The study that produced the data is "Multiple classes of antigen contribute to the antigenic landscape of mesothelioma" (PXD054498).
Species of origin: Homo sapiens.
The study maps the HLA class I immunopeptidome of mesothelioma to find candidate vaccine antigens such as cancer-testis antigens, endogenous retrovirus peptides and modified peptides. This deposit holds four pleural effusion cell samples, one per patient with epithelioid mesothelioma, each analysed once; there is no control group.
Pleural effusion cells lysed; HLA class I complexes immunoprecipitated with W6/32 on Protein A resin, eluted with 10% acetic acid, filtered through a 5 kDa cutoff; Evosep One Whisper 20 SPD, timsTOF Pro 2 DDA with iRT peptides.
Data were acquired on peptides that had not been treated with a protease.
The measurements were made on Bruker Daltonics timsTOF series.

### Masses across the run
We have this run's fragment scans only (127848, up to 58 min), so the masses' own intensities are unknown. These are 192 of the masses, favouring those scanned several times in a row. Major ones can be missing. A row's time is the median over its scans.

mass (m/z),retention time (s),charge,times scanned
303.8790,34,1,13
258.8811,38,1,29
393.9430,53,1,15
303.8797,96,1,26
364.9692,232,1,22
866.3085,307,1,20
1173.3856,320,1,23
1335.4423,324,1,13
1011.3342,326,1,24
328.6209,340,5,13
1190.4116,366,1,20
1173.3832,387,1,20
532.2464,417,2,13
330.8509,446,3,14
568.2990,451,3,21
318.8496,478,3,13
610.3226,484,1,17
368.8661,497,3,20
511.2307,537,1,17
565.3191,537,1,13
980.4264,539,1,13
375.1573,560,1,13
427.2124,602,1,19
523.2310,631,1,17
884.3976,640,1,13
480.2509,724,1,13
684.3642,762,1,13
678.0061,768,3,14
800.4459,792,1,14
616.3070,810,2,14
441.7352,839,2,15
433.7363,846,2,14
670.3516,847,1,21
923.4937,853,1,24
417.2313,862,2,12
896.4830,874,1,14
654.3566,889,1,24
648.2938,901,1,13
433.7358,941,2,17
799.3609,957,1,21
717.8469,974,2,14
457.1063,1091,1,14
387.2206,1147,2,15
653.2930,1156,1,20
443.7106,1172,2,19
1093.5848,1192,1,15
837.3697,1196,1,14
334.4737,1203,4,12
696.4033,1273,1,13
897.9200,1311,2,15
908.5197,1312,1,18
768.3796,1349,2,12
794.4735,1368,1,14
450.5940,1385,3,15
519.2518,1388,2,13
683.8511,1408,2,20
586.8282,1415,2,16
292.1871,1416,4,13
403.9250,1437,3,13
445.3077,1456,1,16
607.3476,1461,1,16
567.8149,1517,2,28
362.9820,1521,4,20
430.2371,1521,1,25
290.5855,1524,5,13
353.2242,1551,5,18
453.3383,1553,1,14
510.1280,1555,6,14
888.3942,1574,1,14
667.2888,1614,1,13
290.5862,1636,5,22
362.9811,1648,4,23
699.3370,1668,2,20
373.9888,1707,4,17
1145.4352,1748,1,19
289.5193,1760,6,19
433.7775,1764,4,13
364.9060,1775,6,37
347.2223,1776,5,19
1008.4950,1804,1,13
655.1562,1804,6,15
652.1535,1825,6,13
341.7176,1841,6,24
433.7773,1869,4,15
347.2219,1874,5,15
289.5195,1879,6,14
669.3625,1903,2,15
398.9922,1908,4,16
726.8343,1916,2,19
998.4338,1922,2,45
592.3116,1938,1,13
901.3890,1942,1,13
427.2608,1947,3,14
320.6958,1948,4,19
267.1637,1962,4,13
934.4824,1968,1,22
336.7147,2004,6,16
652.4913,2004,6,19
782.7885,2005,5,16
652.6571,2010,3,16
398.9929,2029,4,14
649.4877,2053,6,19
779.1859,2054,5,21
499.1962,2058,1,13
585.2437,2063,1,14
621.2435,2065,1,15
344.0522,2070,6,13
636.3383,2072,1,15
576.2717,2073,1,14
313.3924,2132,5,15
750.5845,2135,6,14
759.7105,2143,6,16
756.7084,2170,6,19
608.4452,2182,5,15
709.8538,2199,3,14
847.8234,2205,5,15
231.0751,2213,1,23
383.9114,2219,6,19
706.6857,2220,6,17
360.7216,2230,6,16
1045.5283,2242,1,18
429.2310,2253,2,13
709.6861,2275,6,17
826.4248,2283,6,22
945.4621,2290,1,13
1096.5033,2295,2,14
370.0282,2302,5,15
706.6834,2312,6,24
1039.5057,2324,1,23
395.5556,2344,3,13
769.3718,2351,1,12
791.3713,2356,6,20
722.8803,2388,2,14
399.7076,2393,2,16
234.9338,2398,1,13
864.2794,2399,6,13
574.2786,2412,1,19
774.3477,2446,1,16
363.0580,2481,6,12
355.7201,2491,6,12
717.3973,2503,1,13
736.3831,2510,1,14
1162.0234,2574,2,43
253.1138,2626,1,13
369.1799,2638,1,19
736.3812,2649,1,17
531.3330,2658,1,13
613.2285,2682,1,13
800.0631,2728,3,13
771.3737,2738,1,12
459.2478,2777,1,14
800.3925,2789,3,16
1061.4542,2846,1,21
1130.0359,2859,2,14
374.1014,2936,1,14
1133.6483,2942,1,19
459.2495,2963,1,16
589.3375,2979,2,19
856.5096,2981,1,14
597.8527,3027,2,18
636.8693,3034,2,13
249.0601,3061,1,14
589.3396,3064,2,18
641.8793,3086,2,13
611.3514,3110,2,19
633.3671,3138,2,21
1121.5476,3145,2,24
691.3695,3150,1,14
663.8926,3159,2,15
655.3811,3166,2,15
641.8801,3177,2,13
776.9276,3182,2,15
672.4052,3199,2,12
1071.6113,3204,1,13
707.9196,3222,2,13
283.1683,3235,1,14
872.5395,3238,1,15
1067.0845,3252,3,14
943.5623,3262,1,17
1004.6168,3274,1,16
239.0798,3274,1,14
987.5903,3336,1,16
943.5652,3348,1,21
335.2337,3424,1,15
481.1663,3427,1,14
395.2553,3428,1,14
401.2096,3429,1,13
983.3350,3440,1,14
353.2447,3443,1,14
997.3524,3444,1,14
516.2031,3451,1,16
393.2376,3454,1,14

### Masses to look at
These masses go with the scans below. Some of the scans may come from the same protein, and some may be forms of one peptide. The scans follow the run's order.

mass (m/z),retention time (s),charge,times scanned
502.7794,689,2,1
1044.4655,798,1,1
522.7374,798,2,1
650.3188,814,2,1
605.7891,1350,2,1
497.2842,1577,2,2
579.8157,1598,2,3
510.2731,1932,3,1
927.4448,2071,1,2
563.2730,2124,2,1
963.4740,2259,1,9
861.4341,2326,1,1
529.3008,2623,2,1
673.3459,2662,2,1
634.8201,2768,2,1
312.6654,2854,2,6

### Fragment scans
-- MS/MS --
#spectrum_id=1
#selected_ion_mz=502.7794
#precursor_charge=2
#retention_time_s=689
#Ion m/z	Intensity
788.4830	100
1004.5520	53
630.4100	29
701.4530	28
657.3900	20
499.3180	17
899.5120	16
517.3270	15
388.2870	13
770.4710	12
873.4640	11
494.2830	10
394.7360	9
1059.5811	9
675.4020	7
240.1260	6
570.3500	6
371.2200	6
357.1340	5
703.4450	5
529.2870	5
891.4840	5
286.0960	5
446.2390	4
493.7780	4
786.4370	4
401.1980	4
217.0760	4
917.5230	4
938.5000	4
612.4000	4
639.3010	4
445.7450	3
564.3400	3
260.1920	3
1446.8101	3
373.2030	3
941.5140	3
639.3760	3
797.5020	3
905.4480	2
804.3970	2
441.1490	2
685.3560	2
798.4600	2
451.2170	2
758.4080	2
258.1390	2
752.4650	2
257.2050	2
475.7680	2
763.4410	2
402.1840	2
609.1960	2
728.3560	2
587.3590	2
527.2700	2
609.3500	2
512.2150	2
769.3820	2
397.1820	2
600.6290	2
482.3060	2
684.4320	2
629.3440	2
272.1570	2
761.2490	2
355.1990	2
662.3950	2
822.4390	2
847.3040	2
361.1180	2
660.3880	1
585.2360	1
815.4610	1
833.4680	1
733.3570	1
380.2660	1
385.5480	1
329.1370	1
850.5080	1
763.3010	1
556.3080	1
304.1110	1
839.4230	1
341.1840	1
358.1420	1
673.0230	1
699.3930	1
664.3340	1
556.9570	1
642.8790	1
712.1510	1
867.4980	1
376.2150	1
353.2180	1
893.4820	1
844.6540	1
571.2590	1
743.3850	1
Labelled peaks: y7 788.4830; precursor 1004.5520; y5 630.4100; y6 701.4530; y4-H2O 499.3180; y8-H2O 899.5120; y4 517.3270; y3 388.2870; y7-H2O 770.4710; b8 873.4640; precursor-NH3²⁺ 494.2830; y7²⁺ 394.7360; internal LEK 371.2200; b4-H2O 357.1340; b3-H2O 286.0960; precursor-H2O²⁺ 493.7780; internal ESAL 401.1980; b2 217.0760; y8 917.5230; y5-H2O 612.4000; y2 260.1920; internal EK 258.1390; b7-NH3 728.3560; y6-NH3 684.4320; internal SAL 272.1570; b3 304.1110; b4-H2O+i 358.1420; internal LEK-H2O 353.2180
Assignment: SESALEKKL (99%)
Protein: Regulation of nuclear pre-mRNA domain-containing protein 1B (RPRD1B, Q9NQG5)

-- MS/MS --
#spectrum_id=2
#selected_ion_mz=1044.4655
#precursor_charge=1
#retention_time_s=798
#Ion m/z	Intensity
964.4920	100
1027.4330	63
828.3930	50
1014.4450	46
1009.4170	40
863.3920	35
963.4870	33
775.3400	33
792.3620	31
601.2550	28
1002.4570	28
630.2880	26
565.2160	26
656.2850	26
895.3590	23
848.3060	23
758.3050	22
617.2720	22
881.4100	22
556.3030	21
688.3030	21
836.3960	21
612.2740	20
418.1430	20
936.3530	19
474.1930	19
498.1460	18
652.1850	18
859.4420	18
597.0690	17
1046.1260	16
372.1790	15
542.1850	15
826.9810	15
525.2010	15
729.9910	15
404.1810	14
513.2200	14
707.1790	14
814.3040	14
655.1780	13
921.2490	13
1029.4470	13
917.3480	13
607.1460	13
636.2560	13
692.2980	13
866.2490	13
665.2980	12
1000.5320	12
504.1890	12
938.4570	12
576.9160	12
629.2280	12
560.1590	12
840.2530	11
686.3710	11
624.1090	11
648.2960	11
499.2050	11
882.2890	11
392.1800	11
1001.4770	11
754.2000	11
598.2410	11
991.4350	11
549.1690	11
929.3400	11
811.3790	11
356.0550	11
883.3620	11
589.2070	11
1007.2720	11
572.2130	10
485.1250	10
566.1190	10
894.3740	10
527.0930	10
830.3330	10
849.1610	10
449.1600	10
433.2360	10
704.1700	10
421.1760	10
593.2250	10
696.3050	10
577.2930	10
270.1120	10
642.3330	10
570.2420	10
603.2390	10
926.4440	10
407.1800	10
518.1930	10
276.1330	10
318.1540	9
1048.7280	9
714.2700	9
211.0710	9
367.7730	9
Labelled peaks: precursor-NH3 1027.4330; y7 828.3930; b8 863.3920; b7-NH3 775.3400; b7 792.3620; b5 565.2160; b4 418.1430; b6 636.2560; y7-NH3 811.3790
Assignment: SESNFARAY (99%)
Protein: Citrate synthase, mitochondrial (CS, O75390)

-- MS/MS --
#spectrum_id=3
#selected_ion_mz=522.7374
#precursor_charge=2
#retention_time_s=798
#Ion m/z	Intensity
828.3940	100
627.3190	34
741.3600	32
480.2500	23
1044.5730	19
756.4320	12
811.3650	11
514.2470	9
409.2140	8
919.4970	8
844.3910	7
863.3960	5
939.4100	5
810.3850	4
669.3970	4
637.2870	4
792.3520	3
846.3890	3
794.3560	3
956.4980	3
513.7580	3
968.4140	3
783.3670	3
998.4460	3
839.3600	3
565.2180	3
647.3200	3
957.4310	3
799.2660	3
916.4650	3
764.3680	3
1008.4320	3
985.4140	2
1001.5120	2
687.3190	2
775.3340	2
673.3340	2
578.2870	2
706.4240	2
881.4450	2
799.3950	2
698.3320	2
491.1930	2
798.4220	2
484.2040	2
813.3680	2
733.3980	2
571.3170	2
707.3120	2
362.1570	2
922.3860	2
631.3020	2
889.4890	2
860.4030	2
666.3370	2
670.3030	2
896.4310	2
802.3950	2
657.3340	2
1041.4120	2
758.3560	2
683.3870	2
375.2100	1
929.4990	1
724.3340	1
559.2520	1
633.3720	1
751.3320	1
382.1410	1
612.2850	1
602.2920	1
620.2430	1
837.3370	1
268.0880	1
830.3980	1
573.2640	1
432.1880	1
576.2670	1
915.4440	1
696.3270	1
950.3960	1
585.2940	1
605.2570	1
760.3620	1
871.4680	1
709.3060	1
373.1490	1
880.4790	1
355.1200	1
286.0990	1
Same neutral mass as scan 2, at another charge and at about the same time. The peaks in common include scan 2's b5, b7, b8 and y7.
Labelled peaks: y7 828.3940; y5 627.3190; y6 741.3600; y4 480.2500; y7-NH3 811.3650; y3 409.2140; b8 863.3960; y8-H2O 939.4100; y7-H2O 810.3850; b7 792.3520; b5 565.2180; y8 957.4310; a7 764.3680; b7-NH3 775.3340; internal FAR 375.2100; y6-NH3 724.3340; b3-H2O 286.0990
Assignment: SESNFARAY (99%)
Protein: Citrate synthase, mitochondrial (CS, O75390)

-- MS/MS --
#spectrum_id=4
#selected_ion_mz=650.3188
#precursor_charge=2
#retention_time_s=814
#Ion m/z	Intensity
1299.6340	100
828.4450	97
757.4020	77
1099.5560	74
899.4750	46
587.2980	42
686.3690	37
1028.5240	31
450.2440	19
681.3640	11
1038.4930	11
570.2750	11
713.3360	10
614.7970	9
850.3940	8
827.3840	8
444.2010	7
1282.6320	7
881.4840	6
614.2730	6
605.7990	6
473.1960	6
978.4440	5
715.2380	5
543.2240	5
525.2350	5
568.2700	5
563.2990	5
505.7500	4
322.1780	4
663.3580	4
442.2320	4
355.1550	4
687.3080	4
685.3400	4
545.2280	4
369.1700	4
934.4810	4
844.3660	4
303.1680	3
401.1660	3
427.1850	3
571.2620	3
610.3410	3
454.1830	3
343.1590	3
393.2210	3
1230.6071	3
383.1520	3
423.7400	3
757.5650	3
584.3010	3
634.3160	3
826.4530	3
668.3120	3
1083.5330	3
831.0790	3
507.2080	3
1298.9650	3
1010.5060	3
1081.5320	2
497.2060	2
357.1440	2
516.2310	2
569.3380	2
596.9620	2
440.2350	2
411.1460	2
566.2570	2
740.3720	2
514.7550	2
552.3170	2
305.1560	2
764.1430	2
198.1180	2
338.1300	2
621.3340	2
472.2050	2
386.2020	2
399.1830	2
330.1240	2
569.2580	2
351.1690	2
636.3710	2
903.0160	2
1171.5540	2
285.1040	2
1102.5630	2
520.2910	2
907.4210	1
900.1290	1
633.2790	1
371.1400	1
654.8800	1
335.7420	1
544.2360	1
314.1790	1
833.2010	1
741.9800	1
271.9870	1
Labelled peaks: precursor 1299.6340; y8 828.4450; y7 757.4020; y11 1099.5560; y9 899.4750; y5 587.2980; y6 686.3690; y10 1028.5240; y4 450.2440; y5-NH3 570.2750; b8 713.3360; y12²⁺ 614.7970; b9 850.3940; a5 444.2010; b7 614.2730; y12-H2O²⁺ 605.7990; b11 978.4440; b6 543.2240; b6-H2O 525.2350; y10-H2O²⁺ 505.7500; y2 322.1780; a8 685.3400; b4 401.1660; b5-H2O 454.1830; internal AEAA 343.1590; y3 393.2210; b4-H2O 383.1520; y10-H2O 1010.5060; y11-H2O 1081.5320; y7-NH3 740.3720; y10²⁺ 514.7550; y2-NH3 305.1560; b5 472.2050; internal EAE 330.1240; b10 907.4210; b6+i 544.2360
Assignment: AEAEAAAVHGARF (99%)
Protein: RNA-binding protein 26 (RBM26, Q5T8P6)

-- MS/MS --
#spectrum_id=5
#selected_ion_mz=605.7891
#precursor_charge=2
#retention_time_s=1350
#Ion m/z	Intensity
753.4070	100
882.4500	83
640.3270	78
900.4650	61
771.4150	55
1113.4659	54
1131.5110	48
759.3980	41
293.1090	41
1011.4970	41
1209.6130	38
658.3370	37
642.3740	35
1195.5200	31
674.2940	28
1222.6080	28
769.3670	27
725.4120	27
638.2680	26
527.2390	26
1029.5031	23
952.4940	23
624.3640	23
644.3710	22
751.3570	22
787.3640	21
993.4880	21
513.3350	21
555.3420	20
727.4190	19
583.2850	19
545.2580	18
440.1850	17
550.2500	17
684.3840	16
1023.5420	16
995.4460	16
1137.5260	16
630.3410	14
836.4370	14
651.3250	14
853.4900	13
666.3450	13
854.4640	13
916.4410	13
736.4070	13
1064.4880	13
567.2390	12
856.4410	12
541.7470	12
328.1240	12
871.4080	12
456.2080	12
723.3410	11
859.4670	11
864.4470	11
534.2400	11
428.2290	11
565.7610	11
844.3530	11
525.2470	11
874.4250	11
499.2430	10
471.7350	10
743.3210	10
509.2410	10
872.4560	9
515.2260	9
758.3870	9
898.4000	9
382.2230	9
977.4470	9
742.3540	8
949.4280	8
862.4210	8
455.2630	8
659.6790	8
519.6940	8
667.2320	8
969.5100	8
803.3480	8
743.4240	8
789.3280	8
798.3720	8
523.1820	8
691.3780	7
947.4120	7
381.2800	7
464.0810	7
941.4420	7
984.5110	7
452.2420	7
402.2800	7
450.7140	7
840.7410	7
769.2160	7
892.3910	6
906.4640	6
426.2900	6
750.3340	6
Labelled peaks: b7-H2O 753.4070; b8-H2O 882.4500; b6-H2O 640.3270; b8 900.4650; b7 771.4150; y2-H2O 293.1090; b9-H2O 1011.4970; b6 658.3370; b5-H2O 527.2390; b9 1029.5031; y8 952.4940; b5 545.2580; a6 630.3410; b4-H2O 456.2080; a8 872.4560; a7 743.4240
Assignment: EESKALLEEY (98%)
Protein: Dynactin subunit 3 (DCTN3, O75935)

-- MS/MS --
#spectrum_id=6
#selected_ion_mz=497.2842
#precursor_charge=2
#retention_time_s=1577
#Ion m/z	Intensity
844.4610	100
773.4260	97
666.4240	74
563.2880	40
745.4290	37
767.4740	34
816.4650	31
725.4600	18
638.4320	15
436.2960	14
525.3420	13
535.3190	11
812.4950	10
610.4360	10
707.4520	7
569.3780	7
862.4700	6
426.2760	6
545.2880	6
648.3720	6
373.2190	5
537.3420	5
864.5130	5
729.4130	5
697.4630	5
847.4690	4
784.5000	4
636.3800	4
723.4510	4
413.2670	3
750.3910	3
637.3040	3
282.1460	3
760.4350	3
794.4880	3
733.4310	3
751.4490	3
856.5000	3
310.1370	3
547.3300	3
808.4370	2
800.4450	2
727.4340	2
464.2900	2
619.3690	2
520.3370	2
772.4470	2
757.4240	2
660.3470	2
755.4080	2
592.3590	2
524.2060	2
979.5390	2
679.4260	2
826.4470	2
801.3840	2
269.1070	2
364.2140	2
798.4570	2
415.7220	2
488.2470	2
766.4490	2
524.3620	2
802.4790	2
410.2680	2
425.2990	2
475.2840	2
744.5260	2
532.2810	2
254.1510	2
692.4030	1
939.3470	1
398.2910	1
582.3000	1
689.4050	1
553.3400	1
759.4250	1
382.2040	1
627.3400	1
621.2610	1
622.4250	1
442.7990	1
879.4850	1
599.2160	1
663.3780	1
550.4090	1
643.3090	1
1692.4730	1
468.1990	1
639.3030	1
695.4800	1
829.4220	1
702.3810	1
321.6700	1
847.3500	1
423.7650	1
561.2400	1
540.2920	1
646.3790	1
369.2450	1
Labelled peaks: b8-H2O 844.4610; b7-H2O 773.4260; y6 666.4240; b5-H2O 563.2880; y7 767.4740; y5 569.3780; b8 862.4700; y8 864.5130; y8-NH3 847.4690; y4 413.2670; b5-H2O²⁺ 282.1460; b3-H2O 310.1370; internal PRPL 464.2900; b6-H2O 660.3470; y8-H2O²⁺ 423.7650
Assignment: EPTPRPLAL (98%)
Protein: Secreted and transmembrane protein 1 (SECTM1, Q8WVN6)

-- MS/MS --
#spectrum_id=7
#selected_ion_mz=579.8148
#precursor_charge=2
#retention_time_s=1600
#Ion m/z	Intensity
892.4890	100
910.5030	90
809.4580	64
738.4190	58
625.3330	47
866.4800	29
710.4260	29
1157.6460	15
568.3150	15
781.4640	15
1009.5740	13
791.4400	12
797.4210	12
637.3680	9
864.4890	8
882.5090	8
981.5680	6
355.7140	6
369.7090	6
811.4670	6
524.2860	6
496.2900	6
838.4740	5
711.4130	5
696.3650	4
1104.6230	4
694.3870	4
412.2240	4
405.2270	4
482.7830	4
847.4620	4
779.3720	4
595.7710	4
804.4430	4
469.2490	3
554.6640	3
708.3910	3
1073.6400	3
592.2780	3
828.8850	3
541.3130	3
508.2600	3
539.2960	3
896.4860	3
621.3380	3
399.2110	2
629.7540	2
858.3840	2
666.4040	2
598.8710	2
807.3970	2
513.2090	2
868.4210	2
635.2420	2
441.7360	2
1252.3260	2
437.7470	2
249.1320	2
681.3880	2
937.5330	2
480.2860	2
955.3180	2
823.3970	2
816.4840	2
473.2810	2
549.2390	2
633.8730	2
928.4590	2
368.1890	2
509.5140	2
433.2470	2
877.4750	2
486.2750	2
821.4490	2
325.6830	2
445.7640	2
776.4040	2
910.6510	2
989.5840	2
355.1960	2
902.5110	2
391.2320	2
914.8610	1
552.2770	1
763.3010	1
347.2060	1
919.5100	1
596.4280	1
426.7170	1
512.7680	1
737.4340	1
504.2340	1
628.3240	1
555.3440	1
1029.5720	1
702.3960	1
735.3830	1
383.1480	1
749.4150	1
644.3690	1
Labelled peaks: b10-H2O 892.4890; b10 910.5030; b9 809.4580; b8 738.4190; b7 625.3330; a8 710.4260; b6 568.3150; a9 781.4640; b11 1009.5740; b9-H2O 791.4400; a10 882.5090; a11 981.5680; b8²⁺ 369.7090; internal PRGGVG 524.2860; b11-H2O²⁺ 496.2900; b4 412.2240; b9²⁺ 405.2270; y9 804.4430; b5 469.2490; y2 249.1320; b3 355.1960
Assignment: TPRGGVGIATVM (95%)
Protein: Kelch-like protein 8 (KLHL8, Q9P2G9)

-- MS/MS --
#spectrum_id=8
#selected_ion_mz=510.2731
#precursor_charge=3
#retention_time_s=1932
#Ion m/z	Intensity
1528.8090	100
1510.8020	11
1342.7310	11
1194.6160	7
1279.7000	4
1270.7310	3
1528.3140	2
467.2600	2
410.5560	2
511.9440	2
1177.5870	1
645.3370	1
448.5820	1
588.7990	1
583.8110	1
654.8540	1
Labelled peaks: precursor 1528.8090; b9-NH3 1194.6160; y9 1270.7310; y10³⁺ 467.2600
Assignment: EERERIIREIW (30%); or EERERILREIW (30%)
Leucine and isoleucine cannot be told apart here.
Protein: Protein eva-1 homolog A (EVA1A, Q9H8M9) (or a close relative), if the peptide is right

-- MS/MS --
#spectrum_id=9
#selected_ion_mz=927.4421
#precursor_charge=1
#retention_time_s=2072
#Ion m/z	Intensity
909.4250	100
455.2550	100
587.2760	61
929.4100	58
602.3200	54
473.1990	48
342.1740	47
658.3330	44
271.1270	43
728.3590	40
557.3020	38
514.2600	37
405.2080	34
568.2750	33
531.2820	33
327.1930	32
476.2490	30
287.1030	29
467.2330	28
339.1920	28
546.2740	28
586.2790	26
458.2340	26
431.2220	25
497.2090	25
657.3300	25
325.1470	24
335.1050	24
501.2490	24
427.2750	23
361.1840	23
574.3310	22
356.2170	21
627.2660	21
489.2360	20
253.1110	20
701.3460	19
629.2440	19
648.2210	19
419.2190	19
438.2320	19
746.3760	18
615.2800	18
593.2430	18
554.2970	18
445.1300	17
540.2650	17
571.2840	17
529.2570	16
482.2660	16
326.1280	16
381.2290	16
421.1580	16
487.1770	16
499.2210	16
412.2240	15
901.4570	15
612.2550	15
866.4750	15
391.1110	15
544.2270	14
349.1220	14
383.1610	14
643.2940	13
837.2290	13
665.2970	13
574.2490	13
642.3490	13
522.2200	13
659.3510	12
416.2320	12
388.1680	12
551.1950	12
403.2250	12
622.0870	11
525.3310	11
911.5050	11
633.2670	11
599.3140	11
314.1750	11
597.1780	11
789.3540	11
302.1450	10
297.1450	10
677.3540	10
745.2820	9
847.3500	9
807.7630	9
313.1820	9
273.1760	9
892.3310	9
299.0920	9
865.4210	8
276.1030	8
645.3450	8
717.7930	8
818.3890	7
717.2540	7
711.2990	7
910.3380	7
Labelled peaks: precursor-H2O 909.4250; b5 455.2550; b6 602.3200; y4 473.1990; b4 342.1740; y7 728.3590; internal LFGS 405.2080; y5-H2O 568.2750; y5 586.2790; y6 657.3300; b4-NH3 325.1470; a6 574.3310; b5-NH3 438.2320; b8 746.3760; y3 326.1280; b7 659.3510; internal AALF 403.2250; a4 314.1750
Assignment: AQAALFGSY (99%)
Protein: DENN domain-containing protein 1B (DENND1B, Q6P3S1)

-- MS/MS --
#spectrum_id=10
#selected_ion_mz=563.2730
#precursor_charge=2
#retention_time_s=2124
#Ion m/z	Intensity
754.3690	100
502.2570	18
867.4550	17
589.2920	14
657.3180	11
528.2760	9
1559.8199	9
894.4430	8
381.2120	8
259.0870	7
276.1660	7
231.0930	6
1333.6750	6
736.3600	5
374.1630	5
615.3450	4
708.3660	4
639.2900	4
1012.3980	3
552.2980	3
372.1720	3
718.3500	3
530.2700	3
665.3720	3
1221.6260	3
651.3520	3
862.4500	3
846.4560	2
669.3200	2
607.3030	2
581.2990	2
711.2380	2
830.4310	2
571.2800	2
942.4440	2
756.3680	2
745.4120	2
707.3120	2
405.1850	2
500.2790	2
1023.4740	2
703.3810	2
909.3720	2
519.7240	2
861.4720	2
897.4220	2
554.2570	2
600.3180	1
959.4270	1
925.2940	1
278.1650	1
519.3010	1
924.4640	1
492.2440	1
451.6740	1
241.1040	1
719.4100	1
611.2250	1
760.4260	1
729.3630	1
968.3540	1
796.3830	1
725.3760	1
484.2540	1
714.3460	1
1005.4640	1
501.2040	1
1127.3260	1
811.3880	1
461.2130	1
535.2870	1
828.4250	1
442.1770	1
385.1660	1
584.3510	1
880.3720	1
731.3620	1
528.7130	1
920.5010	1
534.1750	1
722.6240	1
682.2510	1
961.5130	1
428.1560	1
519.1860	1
Labelled peaks: y6 754.3690; internal PEFK 502.2570; y7 867.4550; internal PEFKS 589.2920; y5 657.3180; y4 528.2760; y3 381.2120; b2 259.0870; internal FK 276.1660; a2 231.0930; y6-H2O 736.3600; internal PEF 374.1630; b3 372.1720; b8-H2O 942.4440; internal EFKS 492.2440
Assignment: EELPEFKSF (99%)
Protein: Phosphorylase b kinase regulatory subunit beta (PHKB, Q93100)

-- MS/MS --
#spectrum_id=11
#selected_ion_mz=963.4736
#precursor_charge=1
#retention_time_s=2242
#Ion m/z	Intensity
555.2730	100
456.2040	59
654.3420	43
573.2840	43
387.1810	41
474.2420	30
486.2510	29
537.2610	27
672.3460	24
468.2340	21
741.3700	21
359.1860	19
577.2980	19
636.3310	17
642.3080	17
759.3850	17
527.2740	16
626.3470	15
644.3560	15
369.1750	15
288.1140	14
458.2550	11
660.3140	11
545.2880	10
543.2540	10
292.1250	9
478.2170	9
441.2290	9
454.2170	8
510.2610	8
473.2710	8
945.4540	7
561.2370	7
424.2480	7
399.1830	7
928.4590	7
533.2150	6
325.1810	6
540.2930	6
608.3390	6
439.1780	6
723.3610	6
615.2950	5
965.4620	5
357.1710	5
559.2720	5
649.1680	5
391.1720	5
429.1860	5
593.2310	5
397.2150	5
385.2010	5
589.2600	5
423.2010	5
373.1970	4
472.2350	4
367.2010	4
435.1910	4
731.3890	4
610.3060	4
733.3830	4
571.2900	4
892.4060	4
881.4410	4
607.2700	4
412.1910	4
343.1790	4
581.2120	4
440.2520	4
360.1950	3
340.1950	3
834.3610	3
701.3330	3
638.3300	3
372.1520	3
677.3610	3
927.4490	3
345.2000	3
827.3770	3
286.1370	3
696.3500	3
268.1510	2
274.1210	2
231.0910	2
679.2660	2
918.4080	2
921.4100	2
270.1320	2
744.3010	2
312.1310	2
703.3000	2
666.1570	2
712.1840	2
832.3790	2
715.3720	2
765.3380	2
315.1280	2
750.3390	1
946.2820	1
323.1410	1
Labelled peaks: b6-H2O 555.2730; b7-H2O 654.3420; b6 573.2840; b4 387.1810; b5 486.2510; b7 672.3460; b5-H2O 468.2340; b8-H2O 741.3700; a4 359.1860; y5 577.2980; b8 759.3850; a7 644.3560; b4-H2O 369.1750; b3 288.1140; a5 458.2550; a6 545.2880; y2 292.1250; y4 478.2170; precursor-H2O 945.4540; y5-H2O 559.2720; internal EGVV 385.2010; internal VSVS 373.1970; a8 731.3890; y7 733.3830; a4+i 360.1950; internal EGV 286.1370; b2 231.0910; y7-H2O 715.3720
Assignment: TEGVVSVSW (99%)
Protein: Secreted and transmembrane protein 1 (SECTM1, Q8WVN6)

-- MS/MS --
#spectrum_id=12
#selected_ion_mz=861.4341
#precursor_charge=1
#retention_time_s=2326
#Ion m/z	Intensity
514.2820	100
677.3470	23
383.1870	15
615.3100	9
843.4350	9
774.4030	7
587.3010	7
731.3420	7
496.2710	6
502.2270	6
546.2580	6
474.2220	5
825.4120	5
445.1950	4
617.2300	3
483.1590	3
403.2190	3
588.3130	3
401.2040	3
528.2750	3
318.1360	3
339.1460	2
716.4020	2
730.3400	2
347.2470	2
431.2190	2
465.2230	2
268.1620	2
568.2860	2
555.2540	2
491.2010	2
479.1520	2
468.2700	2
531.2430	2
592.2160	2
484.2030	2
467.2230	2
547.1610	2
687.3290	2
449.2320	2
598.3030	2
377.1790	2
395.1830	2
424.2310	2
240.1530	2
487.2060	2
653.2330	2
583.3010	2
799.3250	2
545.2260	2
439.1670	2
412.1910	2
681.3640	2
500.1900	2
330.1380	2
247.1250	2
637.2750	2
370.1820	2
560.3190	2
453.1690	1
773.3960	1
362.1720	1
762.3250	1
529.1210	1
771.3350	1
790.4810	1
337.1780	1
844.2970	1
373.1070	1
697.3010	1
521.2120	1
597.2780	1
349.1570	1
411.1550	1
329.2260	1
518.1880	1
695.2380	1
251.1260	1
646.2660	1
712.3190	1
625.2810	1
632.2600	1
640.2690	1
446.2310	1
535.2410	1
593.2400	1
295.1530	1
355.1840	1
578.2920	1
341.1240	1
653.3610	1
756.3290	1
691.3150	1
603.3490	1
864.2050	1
Labelled peaks: y5 514.2820; y6 677.3470; internal PGID 383.1870; b6 615.3100; precursor-H2O 843.4350; y7 774.4030; y5-H2O 496.2710; b5 502.2270; b4 445.1950; internal PYPGI 528.2750; b7 730.3400; internal PGI 268.1620; b5-H2O 484.2030; y2 247.1250; b7-H2O 712.3190
Assignment: SPYPGIDL (99%)
Protein: Tyrosine-protein kinase ABL1 (ABL1, P00519) (or a close relative)

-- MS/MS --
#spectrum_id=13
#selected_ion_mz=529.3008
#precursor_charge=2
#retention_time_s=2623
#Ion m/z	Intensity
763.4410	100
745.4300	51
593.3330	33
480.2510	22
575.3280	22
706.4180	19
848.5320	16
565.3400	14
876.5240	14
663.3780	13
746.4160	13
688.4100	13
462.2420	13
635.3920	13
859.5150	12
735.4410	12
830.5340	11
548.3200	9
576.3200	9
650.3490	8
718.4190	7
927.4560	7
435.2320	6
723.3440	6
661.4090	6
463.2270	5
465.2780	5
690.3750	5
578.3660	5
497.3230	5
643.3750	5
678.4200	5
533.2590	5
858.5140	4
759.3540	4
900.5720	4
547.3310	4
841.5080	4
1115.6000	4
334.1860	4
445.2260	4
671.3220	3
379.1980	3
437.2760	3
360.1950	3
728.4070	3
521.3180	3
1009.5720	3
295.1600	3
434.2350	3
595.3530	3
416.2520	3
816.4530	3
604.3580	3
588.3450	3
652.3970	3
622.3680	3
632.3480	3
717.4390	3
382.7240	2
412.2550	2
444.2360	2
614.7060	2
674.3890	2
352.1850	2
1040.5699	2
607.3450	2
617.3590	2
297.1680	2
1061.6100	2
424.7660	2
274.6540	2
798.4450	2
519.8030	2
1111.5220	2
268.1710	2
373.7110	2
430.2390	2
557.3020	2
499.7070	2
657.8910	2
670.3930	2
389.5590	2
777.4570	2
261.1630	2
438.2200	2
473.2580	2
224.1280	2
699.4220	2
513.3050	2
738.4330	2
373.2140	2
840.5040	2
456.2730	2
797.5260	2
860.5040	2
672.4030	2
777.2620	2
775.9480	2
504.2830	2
Labelled peaks: b7 763.4410; b7-H2O 745.4300; b5 593.3330; b4 480.2510; b5-H2O 575.3280; b6 706.4180; a8 848.5320; a5 565.3400; b8 876.5240; b7-NH3 746.4160; b6-H2O 688.4100; b4-H2O 462.2420; b8-NH3 859.5150; a7 735.4410; b5-NH3 576.3200; b4-NH3 463.2270; y4 465.2780; a6 678.4200; b8-H2O 858.5140; b3 379.1980; y2 295.1600; y7 816.4530; y3 352.1850; b5²⁺ 297.1680; y7-H2O 798.4450; b7-NH3²⁺ 373.7110; b7-H2O²⁺ 373.2140; y8-H2O²⁺ 456.2730; b8-NH3+i 860.5040
Assignment: QLHTLLGLY (99%)
Protein: MAU2 chromatid cohesion factor homolog (MAU2, Q9Y6X3)

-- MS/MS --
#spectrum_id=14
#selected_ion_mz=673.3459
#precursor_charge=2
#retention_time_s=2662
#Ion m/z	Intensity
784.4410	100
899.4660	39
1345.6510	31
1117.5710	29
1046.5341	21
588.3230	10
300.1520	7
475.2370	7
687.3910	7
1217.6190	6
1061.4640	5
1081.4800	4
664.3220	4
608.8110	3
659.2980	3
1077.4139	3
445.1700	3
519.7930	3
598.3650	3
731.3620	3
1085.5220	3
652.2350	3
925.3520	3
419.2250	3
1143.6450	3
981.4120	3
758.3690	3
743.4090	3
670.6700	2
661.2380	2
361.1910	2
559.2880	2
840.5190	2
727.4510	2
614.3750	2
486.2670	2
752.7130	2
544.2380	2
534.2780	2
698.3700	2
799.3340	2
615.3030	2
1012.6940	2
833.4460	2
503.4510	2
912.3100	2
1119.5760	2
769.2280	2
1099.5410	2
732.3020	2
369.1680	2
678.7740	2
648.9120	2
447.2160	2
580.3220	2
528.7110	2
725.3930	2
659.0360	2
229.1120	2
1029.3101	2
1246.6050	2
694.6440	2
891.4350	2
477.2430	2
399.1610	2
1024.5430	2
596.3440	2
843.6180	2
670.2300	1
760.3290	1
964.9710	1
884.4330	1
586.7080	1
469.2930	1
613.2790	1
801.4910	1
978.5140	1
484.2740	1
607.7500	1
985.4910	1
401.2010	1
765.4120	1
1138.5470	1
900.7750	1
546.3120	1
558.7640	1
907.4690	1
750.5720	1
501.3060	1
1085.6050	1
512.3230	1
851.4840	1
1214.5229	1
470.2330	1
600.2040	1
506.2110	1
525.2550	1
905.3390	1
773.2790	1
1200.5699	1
Labelled peaks: y6 784.4410; y7 899.4660; y9 1117.5710; y8 1046.5341; y4 588.3230; b3 300.1520; y3 475.2370; y5 687.3910; b6 659.2980; a4 419.2250; b7 758.3690; y2 361.1910; y9²⁺ 559.2880; b5-H2O 544.2380; y10-NH3²⁺ 615.3030; b4 447.2160; b2 229.1120; y10 1246.6050; b9 985.4910
Assignment: VEAFDPVLNRW (99%)
Protein: Kelch-like protein 8 (KLHL8, Q9P2G9)

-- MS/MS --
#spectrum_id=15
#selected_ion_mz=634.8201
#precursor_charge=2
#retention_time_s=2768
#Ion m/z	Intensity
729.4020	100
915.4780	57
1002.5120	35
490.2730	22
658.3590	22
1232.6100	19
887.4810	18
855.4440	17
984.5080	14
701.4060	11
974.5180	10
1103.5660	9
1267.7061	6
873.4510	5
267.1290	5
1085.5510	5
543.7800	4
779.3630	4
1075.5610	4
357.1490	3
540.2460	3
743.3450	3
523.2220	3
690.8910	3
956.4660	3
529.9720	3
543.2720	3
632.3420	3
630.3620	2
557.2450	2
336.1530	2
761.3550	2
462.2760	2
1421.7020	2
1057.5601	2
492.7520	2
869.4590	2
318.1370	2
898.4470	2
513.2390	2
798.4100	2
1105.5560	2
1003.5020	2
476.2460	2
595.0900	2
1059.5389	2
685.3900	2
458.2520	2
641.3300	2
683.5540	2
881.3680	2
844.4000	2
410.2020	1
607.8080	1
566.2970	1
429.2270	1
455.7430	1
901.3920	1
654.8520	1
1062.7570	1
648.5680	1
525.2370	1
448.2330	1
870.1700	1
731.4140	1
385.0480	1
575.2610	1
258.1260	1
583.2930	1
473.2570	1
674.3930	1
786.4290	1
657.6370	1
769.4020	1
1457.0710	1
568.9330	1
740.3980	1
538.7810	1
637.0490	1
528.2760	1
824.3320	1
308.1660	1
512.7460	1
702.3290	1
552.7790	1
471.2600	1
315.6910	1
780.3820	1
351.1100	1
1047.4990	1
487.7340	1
Labelled peaks: b7 729.4020; b8 915.4780; b9 1002.5120; b4 490.2730; b6 658.3590; a8 887.4810; b9-H2O 984.5080; a7 701.4060; a9 974.5180; b10 1103.5660; y2 267.1290; b10-H2O 1085.5510; b10-NH3²⁺ 543.7800; y7 779.3630; a10 1075.5610; y4 540.2460; b10-H2O²⁺ 543.2720; a6 630.3620; y3-H2O 336.1530; y7-H2O 761.3550; a4 462.2760; b9-H2O²⁺ 492.7520; b8-NH3 898.4470; internal PAAWS 513.2390; b9+i 1003.5020; b8²⁺ 458.2520; b6-NH3 641.3300; internal AW 258.1260; b4-NH3 473.2570
Assignment: RYGLPAAWSTF (99%)
Protein: IGF-like family receptor 1 (IGFLR1, Q9H665)

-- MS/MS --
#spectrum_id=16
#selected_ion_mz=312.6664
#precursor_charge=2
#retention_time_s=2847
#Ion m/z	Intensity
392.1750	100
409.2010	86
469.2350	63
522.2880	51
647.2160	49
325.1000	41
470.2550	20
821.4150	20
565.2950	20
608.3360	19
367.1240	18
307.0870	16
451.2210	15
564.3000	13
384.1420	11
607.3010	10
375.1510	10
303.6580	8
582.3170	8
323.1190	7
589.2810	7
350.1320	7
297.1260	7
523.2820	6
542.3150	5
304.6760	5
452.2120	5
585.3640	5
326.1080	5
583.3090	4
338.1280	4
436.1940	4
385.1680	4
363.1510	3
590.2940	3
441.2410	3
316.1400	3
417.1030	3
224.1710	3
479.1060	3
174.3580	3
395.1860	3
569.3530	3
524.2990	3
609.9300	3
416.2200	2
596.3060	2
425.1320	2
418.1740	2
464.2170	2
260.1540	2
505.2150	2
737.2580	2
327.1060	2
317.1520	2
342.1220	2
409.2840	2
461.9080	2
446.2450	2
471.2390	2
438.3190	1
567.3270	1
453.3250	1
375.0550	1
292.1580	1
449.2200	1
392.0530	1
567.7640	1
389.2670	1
Labelled peaks: -
Assignment: not identified

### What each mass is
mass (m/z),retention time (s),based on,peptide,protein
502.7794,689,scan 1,SESALEKKL,RPRD1B
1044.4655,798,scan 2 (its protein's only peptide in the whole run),SESNFARAY,CS (rests on one peptide)
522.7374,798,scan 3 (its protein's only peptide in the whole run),SESNFARAY,CS (rests on one peptide)
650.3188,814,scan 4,AEAEAAAVHGARF,RBM26
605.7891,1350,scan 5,EESKALLEEY,DCTN3
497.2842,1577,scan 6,EPTPRPLAL,SECTM1
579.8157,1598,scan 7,TPRGGVGIATVM,KLHL8
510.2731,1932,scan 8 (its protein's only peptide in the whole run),EERERIIREIW (only a guess),"EVA1A (or a close relative), if the peptide is right (rests on one peptide)"
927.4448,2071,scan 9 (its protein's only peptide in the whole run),AQAALFGSY,DENND1B (rests on one peptide)
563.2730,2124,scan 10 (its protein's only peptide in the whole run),EELPEFKSF,PHKB (rests on one peptide)
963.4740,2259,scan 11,TEGVVSVSW,SECTM1
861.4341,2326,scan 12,SPYPGIDL,ABL1 (or a close relative)
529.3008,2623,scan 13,QLHTLLGLY,MAU2
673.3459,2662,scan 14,VEAFDPVLNRW,KLHL8
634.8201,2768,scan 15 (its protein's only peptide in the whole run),RYGLPAAWSTF,IGFLR1 (rests on one peptide)
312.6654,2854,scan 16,not assigned,-

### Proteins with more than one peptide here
- Scans 6 and 11: 2 peptides of Secreted and transmembrane protein 1 (SECTM1, Q8WVN6). These scans cover residues 39-47 and 215-223 of its 248 residues.
- Scans 7 and 14: 2 peptides of Kelch-like protein 8 (KLHL8, Q9P2G9). These scans cover residues 542-553 and 571-581 of its 620 residues.